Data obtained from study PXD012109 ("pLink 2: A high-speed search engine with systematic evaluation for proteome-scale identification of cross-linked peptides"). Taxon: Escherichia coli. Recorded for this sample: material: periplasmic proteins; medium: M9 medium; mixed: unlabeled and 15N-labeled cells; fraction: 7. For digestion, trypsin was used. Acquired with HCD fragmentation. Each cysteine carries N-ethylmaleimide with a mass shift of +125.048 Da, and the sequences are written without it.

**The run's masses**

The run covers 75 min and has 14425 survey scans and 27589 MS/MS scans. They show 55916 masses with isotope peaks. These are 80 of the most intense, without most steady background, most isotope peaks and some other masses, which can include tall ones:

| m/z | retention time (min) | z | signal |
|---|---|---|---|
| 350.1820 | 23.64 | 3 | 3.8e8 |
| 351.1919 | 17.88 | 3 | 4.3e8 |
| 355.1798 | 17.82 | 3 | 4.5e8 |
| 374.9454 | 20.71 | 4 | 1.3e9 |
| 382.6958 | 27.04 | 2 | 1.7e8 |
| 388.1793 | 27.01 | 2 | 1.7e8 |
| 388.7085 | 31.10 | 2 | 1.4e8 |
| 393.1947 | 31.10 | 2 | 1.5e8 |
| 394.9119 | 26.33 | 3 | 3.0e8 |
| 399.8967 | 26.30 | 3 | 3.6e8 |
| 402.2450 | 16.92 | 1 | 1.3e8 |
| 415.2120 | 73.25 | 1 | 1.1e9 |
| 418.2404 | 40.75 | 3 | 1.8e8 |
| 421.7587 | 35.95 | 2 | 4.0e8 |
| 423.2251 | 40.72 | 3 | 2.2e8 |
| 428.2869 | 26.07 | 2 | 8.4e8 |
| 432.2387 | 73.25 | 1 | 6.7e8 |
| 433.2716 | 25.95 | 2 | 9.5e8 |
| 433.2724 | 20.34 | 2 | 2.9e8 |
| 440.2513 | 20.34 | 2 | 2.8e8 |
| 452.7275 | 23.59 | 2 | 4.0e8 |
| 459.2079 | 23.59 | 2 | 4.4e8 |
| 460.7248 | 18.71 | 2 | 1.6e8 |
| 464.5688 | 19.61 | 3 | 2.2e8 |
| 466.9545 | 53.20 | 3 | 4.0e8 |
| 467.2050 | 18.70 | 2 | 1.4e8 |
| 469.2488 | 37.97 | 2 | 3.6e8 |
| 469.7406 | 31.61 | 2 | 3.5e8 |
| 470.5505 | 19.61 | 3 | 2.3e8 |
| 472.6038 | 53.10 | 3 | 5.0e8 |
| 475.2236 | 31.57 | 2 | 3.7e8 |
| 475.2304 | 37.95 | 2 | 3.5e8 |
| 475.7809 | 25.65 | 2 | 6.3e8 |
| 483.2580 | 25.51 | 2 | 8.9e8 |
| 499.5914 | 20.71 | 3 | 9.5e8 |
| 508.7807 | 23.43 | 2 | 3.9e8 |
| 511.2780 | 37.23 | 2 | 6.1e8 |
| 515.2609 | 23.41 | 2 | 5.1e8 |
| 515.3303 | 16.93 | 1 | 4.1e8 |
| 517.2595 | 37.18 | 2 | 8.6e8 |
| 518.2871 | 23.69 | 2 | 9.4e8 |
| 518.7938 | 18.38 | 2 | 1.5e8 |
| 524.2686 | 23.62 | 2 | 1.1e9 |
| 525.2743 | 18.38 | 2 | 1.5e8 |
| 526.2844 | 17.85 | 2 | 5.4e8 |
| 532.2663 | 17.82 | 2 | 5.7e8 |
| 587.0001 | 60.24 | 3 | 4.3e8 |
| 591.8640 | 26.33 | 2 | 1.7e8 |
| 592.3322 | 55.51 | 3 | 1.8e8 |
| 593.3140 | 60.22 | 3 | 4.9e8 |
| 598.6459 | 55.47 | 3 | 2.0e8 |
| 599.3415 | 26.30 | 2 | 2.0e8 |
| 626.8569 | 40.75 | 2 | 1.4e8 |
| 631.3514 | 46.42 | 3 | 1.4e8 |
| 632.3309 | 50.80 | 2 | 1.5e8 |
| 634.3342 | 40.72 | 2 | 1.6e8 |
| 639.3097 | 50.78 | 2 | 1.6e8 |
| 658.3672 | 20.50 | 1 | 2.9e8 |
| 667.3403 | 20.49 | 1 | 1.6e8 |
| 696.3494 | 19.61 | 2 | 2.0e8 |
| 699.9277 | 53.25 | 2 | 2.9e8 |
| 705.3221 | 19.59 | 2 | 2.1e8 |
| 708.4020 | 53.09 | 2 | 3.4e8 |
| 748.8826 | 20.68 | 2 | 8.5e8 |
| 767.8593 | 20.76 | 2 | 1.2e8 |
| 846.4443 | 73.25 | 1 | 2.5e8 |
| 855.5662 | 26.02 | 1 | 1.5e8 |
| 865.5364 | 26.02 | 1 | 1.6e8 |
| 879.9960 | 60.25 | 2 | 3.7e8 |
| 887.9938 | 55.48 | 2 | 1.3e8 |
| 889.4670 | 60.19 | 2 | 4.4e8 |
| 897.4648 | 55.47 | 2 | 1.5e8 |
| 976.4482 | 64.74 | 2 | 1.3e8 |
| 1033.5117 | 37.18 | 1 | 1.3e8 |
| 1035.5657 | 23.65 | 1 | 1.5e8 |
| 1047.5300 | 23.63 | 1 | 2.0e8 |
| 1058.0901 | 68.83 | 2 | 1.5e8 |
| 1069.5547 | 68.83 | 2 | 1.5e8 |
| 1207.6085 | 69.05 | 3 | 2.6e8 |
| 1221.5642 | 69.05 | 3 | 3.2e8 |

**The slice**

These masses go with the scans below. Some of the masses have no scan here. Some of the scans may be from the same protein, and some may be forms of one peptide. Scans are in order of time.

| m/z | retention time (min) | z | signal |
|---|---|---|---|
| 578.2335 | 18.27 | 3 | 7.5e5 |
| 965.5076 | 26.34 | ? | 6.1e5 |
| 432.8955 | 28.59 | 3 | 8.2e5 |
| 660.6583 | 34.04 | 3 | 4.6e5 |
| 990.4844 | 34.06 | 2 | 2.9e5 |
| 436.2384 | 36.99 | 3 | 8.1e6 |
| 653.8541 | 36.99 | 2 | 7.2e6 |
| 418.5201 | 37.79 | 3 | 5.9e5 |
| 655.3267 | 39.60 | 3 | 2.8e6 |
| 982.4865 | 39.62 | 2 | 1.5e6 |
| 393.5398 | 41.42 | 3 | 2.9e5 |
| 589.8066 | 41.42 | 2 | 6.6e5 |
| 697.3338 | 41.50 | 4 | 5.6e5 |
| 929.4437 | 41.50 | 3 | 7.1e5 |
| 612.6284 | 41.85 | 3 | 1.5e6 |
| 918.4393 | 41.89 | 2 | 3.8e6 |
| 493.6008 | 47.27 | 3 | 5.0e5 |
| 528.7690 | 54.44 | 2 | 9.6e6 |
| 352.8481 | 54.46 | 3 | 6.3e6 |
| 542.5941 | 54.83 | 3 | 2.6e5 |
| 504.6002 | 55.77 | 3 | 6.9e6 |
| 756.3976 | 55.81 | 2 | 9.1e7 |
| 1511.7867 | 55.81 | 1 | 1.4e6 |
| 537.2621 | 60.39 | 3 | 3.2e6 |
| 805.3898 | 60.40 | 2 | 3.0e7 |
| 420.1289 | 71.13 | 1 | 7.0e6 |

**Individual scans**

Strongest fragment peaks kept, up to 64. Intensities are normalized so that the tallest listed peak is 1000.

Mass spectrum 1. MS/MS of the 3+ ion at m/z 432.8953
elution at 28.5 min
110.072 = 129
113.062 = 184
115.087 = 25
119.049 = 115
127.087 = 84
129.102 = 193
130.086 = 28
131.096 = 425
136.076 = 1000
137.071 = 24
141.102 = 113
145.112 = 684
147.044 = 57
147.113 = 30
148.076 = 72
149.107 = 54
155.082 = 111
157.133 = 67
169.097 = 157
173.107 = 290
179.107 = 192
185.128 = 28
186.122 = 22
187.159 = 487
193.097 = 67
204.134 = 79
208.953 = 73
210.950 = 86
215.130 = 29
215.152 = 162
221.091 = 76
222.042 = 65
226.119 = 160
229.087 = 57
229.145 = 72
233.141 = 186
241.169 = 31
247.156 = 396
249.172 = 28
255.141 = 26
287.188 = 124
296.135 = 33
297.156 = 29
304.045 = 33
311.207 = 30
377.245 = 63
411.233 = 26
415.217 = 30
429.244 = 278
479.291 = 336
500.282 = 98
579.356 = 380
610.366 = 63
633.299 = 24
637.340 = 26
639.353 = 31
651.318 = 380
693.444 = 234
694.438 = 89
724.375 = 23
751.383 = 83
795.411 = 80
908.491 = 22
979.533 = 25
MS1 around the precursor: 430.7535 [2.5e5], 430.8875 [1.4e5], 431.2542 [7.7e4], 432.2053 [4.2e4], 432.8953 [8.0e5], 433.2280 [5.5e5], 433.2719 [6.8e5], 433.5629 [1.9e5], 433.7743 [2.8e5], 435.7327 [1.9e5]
Leading candidate: YGPALASHAPQGK
Estimated confidence: very strong
Next best: none in contention
Source protein: Phosphoribosylformylglycinamidine synthase (purL, Q8XA46)
Assigned peaks: 110.072 = immonium H | 129.102 = y1-H2O | 130.086 = y1-NH3 | 136.076 = immonium Y | 147.113 = y1 | 186.122 = y2-H2O | 193.097 = a2 | 204.134 = y2 | 215.130 = y4^2+ | 221.091 = b2 | 226.119 = int(GPA) | 296.135 = int(ASH) | 297.156 = int(APQ) | 411.233 = y4-H2O | 429.244 = y4 | 500.282 = y5 | 637.340 = y6 | 724.375 = y7 | 795.411 = y8 | 908.491 = y9 | 979.533 = y10

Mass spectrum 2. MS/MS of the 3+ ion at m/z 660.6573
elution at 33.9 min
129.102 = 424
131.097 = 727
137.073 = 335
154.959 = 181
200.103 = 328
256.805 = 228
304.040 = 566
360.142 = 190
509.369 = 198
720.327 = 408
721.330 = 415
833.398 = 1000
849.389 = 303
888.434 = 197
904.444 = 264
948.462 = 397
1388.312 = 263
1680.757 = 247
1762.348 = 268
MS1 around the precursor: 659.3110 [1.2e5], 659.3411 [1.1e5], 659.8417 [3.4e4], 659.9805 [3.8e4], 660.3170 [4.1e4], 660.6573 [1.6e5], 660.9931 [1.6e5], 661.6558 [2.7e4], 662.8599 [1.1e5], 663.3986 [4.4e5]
Leading candidate: KLM[+15.9949]DDTIAQVQTSGEAEK
Estimated confidence: strong
Next best: none in contention
Source protein: Glutamate/aspartate import solute-binding protein (gltI, P37902)
Assigned peaks: 129.102 = y1-H2O | 200.103 = int(AQ) | 720.327 = b6 | 721.330 = y7 | 833.398 = b7 | 849.389 = y8 | 904.444 = b8 | 948.462 = y9

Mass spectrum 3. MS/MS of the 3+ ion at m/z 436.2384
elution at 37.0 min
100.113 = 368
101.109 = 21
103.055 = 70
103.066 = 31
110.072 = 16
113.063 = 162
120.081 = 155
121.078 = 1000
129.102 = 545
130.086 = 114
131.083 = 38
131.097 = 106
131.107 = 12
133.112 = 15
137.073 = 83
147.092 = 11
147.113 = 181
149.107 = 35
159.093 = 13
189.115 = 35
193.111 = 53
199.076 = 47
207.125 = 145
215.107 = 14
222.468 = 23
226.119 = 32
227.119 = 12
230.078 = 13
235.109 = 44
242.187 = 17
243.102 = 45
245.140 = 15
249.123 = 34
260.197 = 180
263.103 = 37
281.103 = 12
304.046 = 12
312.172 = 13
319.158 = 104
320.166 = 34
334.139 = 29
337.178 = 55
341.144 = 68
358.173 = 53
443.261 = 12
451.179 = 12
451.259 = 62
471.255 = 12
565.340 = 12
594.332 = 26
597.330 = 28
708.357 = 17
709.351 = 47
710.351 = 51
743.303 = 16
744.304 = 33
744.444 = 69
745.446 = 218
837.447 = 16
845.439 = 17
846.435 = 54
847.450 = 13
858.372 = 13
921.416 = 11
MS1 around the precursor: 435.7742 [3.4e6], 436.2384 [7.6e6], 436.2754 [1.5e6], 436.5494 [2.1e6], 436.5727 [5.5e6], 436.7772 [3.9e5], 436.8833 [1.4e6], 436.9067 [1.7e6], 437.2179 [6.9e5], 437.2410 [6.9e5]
Leading candidate: KGGDIKDFADLK
Estimated confidence: strong
Next best: none in contention
Source protein: Glutamate/aspartate import solute-binding protein (gltI, P37902) (or a close relative)
Assigned peaks: 101.109 = a1 | 120.081 = immonium F | 129.102 = y1-H2O | 130.086 = y1-NH3 | 147.113 = y1 | 226.119 = b3-NH3 | 242.187 = y2-H2O | 260.197 = y2 | 341.144 = b4-NH3 | 358.173 = b4 | 443.261 = a5 | 471.255 = b5 | 708.357 = y6

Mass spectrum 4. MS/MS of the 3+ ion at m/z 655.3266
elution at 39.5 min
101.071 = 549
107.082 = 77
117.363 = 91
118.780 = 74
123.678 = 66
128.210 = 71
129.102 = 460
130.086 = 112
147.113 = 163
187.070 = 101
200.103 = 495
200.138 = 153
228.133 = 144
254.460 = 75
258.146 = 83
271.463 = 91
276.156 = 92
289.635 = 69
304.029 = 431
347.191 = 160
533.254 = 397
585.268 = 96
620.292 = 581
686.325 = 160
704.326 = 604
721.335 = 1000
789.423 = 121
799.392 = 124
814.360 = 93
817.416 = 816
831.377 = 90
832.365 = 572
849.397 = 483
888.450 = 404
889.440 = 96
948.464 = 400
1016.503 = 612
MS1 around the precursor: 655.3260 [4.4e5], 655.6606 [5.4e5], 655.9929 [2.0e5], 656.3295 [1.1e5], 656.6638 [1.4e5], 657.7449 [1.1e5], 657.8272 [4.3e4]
Relative to scan 2, the neutral mass is about 15.99 Da lighter. The peaks in common include that scan's y7, y8 and y9. Shifted by that mass: scan 2's b6 to 704.326, b7 to 817.416, b8 to 888.450.
Leading candidate: KLMDDTIAQVQTSGEAEK
Estimated confidence: very strong
Next best: none in contention
Source protein: Glutamate/aspartate import solute-binding protein (gltI, P37902)
Assigned peaks: 101.071 = immonium Q | 129.102 = y1-H2O | 130.086 = y1-NH3 | 147.113 = y1 | 187.070 = int(GE) | 200.103 = int(AQ) | 200.138 = int(QV-CO) | 228.133 = int(QV) | 258.146 = y2-H2O | 276.156 = y2 | 347.191 = y3 | 533.254 = y5 | 585.268 = b5-H2O | 620.292 = y6 | 686.325 = b6-H2O | 704.326 = b6 | 721.335 = y7 | 799.392 = b7-H2O | 817.416 = b7 | 831.377 = y8-H2O | 832.365 = y8-NH3 | 849.397 = y8 | 888.450 = b8 | 948.464 = y9 | 1016.503 = b9

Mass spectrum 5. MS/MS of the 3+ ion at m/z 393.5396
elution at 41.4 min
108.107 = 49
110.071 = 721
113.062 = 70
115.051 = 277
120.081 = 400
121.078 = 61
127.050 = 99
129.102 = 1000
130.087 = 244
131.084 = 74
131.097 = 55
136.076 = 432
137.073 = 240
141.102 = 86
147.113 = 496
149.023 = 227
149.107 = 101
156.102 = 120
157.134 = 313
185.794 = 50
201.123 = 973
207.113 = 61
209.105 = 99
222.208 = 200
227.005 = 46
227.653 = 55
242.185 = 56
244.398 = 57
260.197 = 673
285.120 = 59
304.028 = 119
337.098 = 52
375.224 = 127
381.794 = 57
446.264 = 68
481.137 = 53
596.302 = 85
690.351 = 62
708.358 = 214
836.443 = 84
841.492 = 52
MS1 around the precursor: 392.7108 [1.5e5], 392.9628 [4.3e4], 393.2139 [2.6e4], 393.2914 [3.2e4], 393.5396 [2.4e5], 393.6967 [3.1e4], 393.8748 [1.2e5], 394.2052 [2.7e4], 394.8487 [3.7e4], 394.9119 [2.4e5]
Compared with scan 3, the neutral mass is about 128.10 Da lighter. Shared peaks include that scan's y1, y2 and y6.
Leading candidate: GGDIKDFADLK
Estimated confidence: very strong
Next best: none in contention
Source protein: Glutamate/aspartate import solute-binding protein (gltI, P37902) (or a close relative)
Assigned peaks: 115.051 = b2 | 120.081 = immonium F | 129.102 = y1-H2O | 130.087 = y1-NH3 | 147.113 = y1 | 242.185 = y2-H2O | 260.197 = y2 | 375.224 = y3 | 446.264 = y4 | 690.351 = y6-H2O | 708.358 = y6 | 836.443 = y7

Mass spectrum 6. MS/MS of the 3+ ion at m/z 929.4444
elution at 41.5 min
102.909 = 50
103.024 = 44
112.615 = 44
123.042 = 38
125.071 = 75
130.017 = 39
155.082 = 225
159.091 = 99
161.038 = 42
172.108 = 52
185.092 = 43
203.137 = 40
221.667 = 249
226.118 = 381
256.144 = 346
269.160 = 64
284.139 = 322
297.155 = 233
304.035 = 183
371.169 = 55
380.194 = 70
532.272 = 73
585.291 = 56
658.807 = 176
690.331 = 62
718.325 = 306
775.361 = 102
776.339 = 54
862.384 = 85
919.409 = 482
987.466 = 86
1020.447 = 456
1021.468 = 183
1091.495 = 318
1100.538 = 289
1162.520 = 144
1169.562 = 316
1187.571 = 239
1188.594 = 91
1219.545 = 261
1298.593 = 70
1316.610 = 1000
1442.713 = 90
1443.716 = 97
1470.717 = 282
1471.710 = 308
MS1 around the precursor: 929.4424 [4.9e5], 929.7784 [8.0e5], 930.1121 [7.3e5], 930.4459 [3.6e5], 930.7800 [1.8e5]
Leading candidate: VETHNHPTAISPWPGAATGSGGEIRDE
Estimated confidence: very strong
Next best: none in contention
Source protein: Phosphoribosylformylglycinamidine synthase (purL, Q8XA46)
Assigned peaks: 155.082 = int(PG) | 159.091 = immonium W | 185.092 = int(SP) | 226.118 = int(PGA) | 256.144 = int(PW-CO) | 284.139 = int(PW) | 297.155 = int(PGAA) | 371.169 = int(SPW) | 532.272 = y4 | 585.291 = b11-H2O^2+ | 658.807 = y14^2+ | 690.331 = a6 | 718.325 = b6 | 775.361 = y7 | 862.384 = y8 | 919.409 = y9 | 987.466 = b9 | 1020.447 = y10 | 1091.495 = y11 | 1100.538 = b10 | 1162.520 = y12 | 1169.562 = b11-H2O | 1187.571 = b11 | 1219.545 = y13 | 1298.593 = y14-H2O | 1316.610 = y14 | 1442.713 = a13 | 1443.716 = a13 iso1 | 1470.717 = b13 | 1471.710 = b13 iso1

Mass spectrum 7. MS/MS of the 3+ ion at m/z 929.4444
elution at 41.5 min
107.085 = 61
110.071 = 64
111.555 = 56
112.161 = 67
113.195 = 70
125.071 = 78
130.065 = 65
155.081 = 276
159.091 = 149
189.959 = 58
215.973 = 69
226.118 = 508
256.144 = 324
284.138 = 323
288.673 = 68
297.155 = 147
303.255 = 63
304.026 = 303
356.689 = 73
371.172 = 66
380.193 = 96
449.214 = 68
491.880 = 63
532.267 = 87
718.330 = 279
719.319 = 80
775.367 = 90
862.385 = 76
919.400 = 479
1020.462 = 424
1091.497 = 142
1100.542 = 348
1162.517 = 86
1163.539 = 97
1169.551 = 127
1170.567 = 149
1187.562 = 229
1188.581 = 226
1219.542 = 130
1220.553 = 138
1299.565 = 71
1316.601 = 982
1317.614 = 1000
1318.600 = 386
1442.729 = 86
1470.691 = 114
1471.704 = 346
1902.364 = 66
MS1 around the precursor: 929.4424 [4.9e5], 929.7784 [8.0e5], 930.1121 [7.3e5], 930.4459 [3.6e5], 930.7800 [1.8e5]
The same precursor as scan 6 and at about the same time. Recurring here: that scan's y7, y8, y9, y10, y11, y12, y13 and y14.
Leading candidate: VETHNHPTAISPWPGAATGSGGEIRDE
Estimated confidence: strong
Next best: none in contention
Source protein: Phosphoribosylformylglycinamidine synthase (purL, Q8XA46)
Assigned peaks: 110.071 = immonium H | 155.081 = int(PG) | 159.091 = immonium W | 226.118 = int(PGA) | 256.144 = int(PW-CO) | 284.138 = int(PW) | 297.155 = int(PGAA) | 449.214 = b4-H2O | 532.267 = y4 | 718.330 = b6 | 775.367 = y7 | 862.385 = y8 | 919.400 = y9 | 1020.462 = y10 | 1091.497 = y11 | 1100.542 = b10 | 1162.517 = y12 | 1169.551 = b11-H2O | 1170.567 = b11-NH3 | 1187.562 = b11 | 1219.542 = y13 | 1220.553 = y24-NH3^2+ | 1299.565 = y14-NH3 | 1316.601 = y14 | 1317.614 = y14 iso1 | 1470.691 = b13

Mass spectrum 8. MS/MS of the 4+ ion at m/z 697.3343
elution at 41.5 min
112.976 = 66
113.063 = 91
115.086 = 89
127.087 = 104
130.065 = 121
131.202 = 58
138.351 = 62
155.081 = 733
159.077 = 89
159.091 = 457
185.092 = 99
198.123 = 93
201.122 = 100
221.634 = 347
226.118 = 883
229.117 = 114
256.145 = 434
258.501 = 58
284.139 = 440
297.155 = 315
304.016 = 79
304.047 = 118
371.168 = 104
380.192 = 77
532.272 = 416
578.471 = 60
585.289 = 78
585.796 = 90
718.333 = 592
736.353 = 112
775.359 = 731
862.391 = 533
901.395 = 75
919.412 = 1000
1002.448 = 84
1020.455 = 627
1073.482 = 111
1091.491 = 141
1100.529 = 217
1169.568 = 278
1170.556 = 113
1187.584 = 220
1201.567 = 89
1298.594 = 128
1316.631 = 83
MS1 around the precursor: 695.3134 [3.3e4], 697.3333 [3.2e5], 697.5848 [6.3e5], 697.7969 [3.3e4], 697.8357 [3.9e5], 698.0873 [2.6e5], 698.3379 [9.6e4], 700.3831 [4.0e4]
The same neutral mass as scan 6, at another charge and at about the same time. Shared peaks include that scan's b11, y4, y7, y8, y9, y10, y11 and y14.
Leading candidate: VETHNHPTAISPWPGAATGSGGEIRDE
Estimated confidence: strong
Next best: none in contention
Source protein: Phosphoribosylformylglycinamidine synthase (purL, Q8XA46)
Assigned peaks: 127.087 = int(PG-CO) | 155.081 = int(PG) | 159.077 = int(TG) | 159.091 = immonium W | 185.092 = int(SP) | 201.122 = a2 | 226.118 = int(PGA) | 229.117 = b2 | 256.145 = int(PW-CO) | 284.139 = int(PW) | 297.155 = int(PGAA) | 532.272 = y4 | 585.289 = b11-H2O^2+ | 718.333 = b6 | 775.359 = y7 | 862.391 = y8 | 901.395 = y9-H2O | 919.412 = y9 | 1002.448 = y10-H2O | 1020.455 = y10 | 1073.482 = y11-H2O | 1091.491 = y11 | 1100.529 = b10 | 1169.568 = b11-H2O | 1170.556 = b11-NH3 | 1187.584 = b11 | 1201.567 = y13-H2O | 1298.594 = y14-H2O | 1316.631 = y14

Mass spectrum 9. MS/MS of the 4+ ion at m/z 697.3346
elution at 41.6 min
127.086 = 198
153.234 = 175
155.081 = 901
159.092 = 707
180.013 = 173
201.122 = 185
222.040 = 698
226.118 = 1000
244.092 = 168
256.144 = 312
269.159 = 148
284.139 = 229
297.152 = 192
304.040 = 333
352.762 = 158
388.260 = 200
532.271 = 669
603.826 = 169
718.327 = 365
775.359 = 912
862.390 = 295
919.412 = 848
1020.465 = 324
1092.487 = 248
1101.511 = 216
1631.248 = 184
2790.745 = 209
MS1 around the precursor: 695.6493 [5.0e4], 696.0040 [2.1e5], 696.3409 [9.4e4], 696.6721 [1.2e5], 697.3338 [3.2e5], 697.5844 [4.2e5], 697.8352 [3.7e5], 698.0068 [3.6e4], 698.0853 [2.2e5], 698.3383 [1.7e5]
Same precursor as scan 8 and at about the same time. Shared peaks include that scan's b6, y4, y7, y8, y9 and y10.
Leading candidate: VETHNHPTAISPWPGAATGSGGEIRDE
Estimated confidence: weak
Next best: none in contention
Source protein: Phosphoribosylformylglycinamidine synthase (purL, Q8XA46), if the peptide is right
Assigned peaks: 127.086 = int(PG-CO) | 155.081 = int(PG) | 159.092 = immonium W | 201.122 = a2 | 226.118 = int(PGA) | 244.092 = int(GGE) | 256.144 = int(PW-CO) | 284.139 = int(PW) | 532.271 = y4 | 718.327 = b6 | 775.359 = y7 | 862.390 = y8 | 919.412 = y9 | 1020.465 = y10

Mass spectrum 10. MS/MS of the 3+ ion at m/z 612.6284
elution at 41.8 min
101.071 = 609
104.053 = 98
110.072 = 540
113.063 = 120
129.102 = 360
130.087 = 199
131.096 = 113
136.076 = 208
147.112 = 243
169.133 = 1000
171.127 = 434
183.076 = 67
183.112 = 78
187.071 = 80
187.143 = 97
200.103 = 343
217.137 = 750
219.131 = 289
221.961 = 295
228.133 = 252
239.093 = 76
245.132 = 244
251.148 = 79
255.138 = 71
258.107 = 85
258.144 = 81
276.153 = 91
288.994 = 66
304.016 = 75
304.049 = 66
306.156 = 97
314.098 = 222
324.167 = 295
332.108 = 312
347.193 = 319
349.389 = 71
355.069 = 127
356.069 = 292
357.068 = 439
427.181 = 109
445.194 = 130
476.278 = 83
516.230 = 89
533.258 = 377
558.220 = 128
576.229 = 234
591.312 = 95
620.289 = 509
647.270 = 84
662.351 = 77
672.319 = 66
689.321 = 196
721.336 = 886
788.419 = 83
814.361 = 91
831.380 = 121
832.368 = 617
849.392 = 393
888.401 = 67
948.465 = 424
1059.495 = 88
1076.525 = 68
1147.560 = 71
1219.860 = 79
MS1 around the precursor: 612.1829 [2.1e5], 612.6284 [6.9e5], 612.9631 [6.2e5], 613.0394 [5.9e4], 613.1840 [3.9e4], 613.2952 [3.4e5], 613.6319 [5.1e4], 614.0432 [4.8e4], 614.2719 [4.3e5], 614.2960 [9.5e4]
Compared with scan 4, the neutral mass is about 128.09 Da lighter. Shared peaks include that scan's y1, y2, y3, y5, y6, y7, y8 and y9. Shifted by that mass: that scan's b6 to 576.229 (b5 here), b7 to 689.321 (b6 here), b9 to 888.401 (b8 here).
Leading candidate: LMDDTIAQVQTSGEAEK
Estimated confidence: very strong
Next best: none in contention
Source protein: Glutamate/aspartate import solute-binding protein (gltI, P37902)
Assigned peaks: 101.071 = immonium Q | 104.053 = immonium M | 129.102 = y1-H2O | 130.087 = y1-NH3 | 147.112 = y1 | 187.071 = int(GE) | 200.103 = int(AQ) | 217.137 = a2 | 228.133 = int(QV) | 245.132 = b2 | 258.107 = int(GEA) | 258.144 = y2-H2O | 276.153 = y2 | 314.098 = int(DDT-H2O) | 332.108 = int(DDT) | 347.193 = y3 | 445.194 = int(DDTI) | 516.230 = y5-NH3 | 533.258 = y5 | 558.220 = b5-H2O | 576.229 = b5 | 620.289 = y6 | 689.321 = b6 | 721.336 = y7 | 831.380 = y8-H2O | 832.368 = y8-NH3 | 849.392 = y8 | 888.401 = b8 | 948.465 = y9 | 1059.495 = y10-NH3 | 1076.525 = y10 | 1147.560 = y11

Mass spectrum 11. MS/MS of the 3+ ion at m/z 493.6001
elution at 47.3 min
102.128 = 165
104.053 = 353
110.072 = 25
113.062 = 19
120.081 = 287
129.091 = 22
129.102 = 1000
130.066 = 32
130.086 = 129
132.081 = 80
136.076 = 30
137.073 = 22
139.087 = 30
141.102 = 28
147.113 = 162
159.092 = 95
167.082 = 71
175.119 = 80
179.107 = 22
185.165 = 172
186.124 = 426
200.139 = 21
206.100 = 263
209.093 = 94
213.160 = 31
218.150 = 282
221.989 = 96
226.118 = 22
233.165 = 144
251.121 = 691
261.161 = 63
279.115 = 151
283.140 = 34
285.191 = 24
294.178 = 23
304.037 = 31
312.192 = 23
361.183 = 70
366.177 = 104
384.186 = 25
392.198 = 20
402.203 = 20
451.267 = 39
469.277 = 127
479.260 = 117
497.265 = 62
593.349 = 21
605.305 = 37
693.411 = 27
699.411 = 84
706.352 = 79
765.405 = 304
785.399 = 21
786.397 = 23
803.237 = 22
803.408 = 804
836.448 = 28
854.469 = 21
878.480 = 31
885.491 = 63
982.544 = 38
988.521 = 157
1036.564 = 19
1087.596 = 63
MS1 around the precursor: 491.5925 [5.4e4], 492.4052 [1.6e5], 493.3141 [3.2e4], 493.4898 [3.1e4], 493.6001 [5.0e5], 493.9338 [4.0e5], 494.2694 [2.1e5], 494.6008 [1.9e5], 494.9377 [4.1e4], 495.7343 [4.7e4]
Leading candidate: MFIVGKPTIMGER
Estimated confidence: very strong
Next best: none in contention
Source protein: Methionine aminopeptidase (map, P0AE20)
Assigned peaks: 104.053 = immonium M | 120.081 = immonium F | 175.119 = y1 | 251.121 = a2 | 279.115 = b2 | 285.191 = int(VGK) | 294.178 = int(PTI-H2O) | 312.192 = int(PTI) | 361.183 = y3 | 392.198 = b3 | 402.203 = y7^2+ | 605.305 = y5 | 706.352 = y6 | 785.399 = y7-H2O | 803.408 = y7 | 988.521 = y9 | 1087.596 = y10

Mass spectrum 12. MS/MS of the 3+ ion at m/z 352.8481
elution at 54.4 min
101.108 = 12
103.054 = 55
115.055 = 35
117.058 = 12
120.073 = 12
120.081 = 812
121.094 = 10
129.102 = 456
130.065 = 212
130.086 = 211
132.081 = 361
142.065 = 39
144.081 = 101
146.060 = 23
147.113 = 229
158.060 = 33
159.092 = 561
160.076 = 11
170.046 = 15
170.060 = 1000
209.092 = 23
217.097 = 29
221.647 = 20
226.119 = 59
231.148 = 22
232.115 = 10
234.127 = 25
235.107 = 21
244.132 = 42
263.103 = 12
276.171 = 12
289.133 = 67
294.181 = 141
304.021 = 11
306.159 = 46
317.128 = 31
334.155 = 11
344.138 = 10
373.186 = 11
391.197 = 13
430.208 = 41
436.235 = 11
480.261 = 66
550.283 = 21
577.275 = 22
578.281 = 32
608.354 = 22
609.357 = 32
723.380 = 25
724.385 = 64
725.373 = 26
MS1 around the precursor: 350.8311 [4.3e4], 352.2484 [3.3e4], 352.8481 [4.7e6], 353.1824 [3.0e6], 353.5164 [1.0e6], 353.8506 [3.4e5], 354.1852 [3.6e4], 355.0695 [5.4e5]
Leading candidate: WFDKWFK
Estimated confidence: strong
Next best: none in contention
Source protein: Glutamate/aspartate import solute-binding protein (gltI, P37902)
Assigned peaks: 101.108 = immonium K | 120.081 = immonium F | 129.102 = y1-H2O | 130.086 = y1-NH3 | 147.113 = y1 | 159.092 = immonium W | 235.107 = int(FD-CO) | 263.103 = int(FD) | 276.171 = y2-H2O | 294.181 = y2 | 306.159 = a2 | 334.155 = b2 | 391.197 = int(FDK) | 430.208 = int(DKW) | 480.261 = y3 | 577.275 = b4 | 608.354 = y4 | 723.380 = y5

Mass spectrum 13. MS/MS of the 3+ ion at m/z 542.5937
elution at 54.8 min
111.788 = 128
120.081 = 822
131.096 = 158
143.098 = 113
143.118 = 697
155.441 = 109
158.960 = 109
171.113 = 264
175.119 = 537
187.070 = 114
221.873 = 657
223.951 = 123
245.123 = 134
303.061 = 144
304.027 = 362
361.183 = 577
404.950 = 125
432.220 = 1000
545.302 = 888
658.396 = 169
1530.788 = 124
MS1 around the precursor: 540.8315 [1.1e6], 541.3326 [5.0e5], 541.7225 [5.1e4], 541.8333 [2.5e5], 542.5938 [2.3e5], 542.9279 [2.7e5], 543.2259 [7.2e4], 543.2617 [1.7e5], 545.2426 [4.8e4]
Leading candidate: AVAFM[+15.9949]MDDALLAGER
Estimated confidence: weak
Next best: AVAFMM[+15.9949]DDALLAGER, weak
Positional isomers that this scan does not fully resolve.
Source protein: Glutamate/aspartate import solute-binding protein (gltI, P37902)
Assigned peaks (best match): 120.081 = immonium F | 143.118 = a2 | 171.113 = b2 | 175.119 = y1 | 187.070 = int(DA) | 361.183 = y3 | 432.220 = y4 | 545.302 = y5 | 658.396 = y6

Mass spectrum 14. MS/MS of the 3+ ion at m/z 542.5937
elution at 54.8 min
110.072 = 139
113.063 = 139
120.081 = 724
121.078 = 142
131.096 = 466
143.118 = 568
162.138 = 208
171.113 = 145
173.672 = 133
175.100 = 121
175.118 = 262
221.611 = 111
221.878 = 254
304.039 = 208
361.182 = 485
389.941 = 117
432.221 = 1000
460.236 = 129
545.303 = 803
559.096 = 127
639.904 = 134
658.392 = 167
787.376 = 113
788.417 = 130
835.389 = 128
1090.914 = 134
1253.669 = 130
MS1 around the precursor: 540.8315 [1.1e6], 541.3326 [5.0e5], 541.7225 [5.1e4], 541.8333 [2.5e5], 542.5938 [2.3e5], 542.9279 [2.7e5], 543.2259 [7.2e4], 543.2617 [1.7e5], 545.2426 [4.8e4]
Leading candidate: AVAFM[+15.9949]MDDALLAGER
Estimated confidence: weak
Next best: AVAFMM[+15.9949]DDALLAGER, weak
Positional isomers that this scan does not fully resolve.
Source protein: Glutamate/aspartate import solute-binding protein (gltI, P37902)
Assigned peaks (best match): 120.081 = immonium F | 143.118 = a2 | 171.113 = b2 | 175.118 = y1 | 361.182 = y3 | 432.221 = y4 | 545.303 = y5 | 658.392 = y6

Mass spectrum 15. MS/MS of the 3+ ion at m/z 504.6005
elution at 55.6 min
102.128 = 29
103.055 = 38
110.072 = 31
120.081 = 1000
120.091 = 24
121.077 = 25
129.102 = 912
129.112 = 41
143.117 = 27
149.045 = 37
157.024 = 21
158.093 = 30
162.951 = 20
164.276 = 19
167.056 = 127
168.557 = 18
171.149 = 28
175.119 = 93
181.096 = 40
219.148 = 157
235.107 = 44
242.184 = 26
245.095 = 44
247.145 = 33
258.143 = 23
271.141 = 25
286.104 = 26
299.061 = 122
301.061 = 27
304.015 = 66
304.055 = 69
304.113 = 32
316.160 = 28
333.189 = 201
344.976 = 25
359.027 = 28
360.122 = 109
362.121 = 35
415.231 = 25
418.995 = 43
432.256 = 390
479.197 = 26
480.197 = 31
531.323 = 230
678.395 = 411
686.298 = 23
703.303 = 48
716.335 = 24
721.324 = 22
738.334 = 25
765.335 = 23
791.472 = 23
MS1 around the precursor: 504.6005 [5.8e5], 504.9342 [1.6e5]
Leading candidate: QAAFSDTIFVVGTR
Estimated confidence: very strong
Next best: none in contention
Source protein: Glutamate/aspartate import solute-binding protein (gltI, P37902)
Assigned peaks: 120.081 = immonium F | 129.112 = immonium R | 158.093 = y1-NH3 | 175.119 = y1 | 219.148 = int(FV-CO) | 235.107 = int(FS) | 247.145 = int(FV) | 258.143 = int(VGT) | 271.141 = b3 | 286.104 = int(SDT-H2O) | 304.113 = int(SDT) | 316.160 = y3-NH3 | 333.189 = y3 | 415.231 = y4-NH3 | 432.256 = y4 | 531.323 = y5 | 678.395 = y6 | 703.303 = b7-H2O | 721.324 = b7 | 791.472 = y7

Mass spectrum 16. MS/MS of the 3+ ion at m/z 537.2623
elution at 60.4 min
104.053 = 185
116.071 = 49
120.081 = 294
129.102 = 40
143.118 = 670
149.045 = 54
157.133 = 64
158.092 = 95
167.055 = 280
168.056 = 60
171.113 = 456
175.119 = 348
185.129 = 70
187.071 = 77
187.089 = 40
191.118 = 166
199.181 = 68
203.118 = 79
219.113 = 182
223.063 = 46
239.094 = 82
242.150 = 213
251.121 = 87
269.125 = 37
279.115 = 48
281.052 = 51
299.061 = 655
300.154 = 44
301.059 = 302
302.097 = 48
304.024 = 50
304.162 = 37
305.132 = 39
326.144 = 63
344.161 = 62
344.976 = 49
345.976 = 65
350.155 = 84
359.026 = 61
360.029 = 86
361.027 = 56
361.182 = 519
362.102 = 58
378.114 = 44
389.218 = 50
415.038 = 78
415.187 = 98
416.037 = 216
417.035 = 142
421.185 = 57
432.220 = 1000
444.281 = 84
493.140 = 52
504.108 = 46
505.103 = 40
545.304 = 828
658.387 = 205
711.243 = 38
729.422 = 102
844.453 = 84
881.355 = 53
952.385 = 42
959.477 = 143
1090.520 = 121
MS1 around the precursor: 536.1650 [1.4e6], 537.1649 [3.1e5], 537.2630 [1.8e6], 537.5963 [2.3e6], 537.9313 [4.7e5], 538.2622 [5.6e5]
Leading candidate: AVAFMMDDALLAGER
Estimated confidence: very strong
Next best: none in contention
Source protein: Glutamate/aspartate import solute-binding protein (gltI, P37902)
Assigned peaks: 104.053 = immonium M | 120.081 = immonium F | 143.118 = a2 | 157.133 = int(AL-CO) | 158.092 = y1-NH3 | 171.113 = b2 | 175.119 = y1 | 185.129 = int(AL) | 187.071 = int(DA) | 191.118 = int(AF-CO) | 219.113 = int(AF) | 242.150 = b3 | 251.121 = int(FM-CO) | 279.115 = int(FM) | 300.154 = int(DAL) | 302.097 = int(DDA) | 304.162 = y2 | 350.155 = int(AFM) | 361.182 = y3 | 362.102 = int(MDD) | 378.114 = int(MMD) | 389.218 = b4 | 432.220 = y4 | 493.140 = int(MMDD) | 545.304 = y5 | 658.387 = y6 | 729.422 = y7 | 844.453 = y8 | 881.355 = b8 | 952.385 = b9 | 959.477 = y9 | 1090.520 = y10

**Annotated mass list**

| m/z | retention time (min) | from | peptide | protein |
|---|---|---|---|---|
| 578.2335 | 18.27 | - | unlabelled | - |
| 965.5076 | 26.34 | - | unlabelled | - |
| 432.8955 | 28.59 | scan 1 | YGPALASHAPQGK | purL |
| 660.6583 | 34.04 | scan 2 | KLM[+15.9949]DDTIAQVQTSGEAEK | gltI |
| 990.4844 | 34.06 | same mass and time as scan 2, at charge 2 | KLM[+15.9949]DDTIAQVQTSGEAEK | gltI |
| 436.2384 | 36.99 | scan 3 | KGGDIKDFADLK | gltI (or a close relative) |
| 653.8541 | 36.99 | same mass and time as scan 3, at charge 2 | KGGDIKDFADLK | gltI (or a close relative) |
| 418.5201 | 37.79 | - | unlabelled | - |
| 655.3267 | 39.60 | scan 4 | KLMDDTIAQVQTSGEAEK | gltI |
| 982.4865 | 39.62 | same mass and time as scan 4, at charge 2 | KLMDDTIAQVQTSGEAEK | gltI |
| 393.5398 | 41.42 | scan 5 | GGDIKDFADLK | gltI (or a close relative) |
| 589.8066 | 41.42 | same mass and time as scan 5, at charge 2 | GGDIKDFADLK | gltI (or a close relative) |
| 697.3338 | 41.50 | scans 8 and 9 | VETHNHPTAISPWPGAATGSGGEIRDE | purL |
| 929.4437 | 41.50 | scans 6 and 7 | VETHNHPTAISPWPGAATGSGGEIRDE | purL |
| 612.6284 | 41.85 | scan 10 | LMDDTIAQVQTSGEAEK | gltI |
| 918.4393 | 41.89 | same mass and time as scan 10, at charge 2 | LMDDTIAQVQTSGEAEK | gltI |
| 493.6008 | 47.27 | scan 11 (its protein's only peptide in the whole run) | MFIVGKPTIMGER | map (rests on one peptide) |
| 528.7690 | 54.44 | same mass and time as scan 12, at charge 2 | WFDKWFK | gltI |
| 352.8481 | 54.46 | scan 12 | WFDKWFK | gltI |
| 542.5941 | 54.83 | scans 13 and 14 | AVAFM[+15.9949]MDDALLAGER (site uncertain) | gltI |
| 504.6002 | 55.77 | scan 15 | QAAFSDTIFVVGTR | gltI |
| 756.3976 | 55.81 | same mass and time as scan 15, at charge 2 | QAAFSDTIFVVGTR | gltI |
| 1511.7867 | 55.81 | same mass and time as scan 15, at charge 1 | QAAFSDTIFVVGTR | gltI |
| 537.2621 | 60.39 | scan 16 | AVAFMMDDALLAGER | gltI |
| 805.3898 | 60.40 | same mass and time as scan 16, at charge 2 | AVAFMMDDALLAGER | gltI |
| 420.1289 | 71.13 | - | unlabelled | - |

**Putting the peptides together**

- Scans 1, 6, 7 and 8: 2 peptides of Phosphoribosylformylglycinamidine synthase (purL, Q8XA46). These scans cover residues 61-73 and 293-319 of its 1295 residues. Scan 9 may belong here too.
- Scans 2, 3, 4, 5, 10, 12, 13, 14, 15 and 16: 7 peptides of Glutamate/aspartate import solute-binding protein (gltI, P37902). These scans cover residues 123-136, 141-152, 199-213 and 247-271 of its 302 residues. 2 of the peptides could also come from a close relative.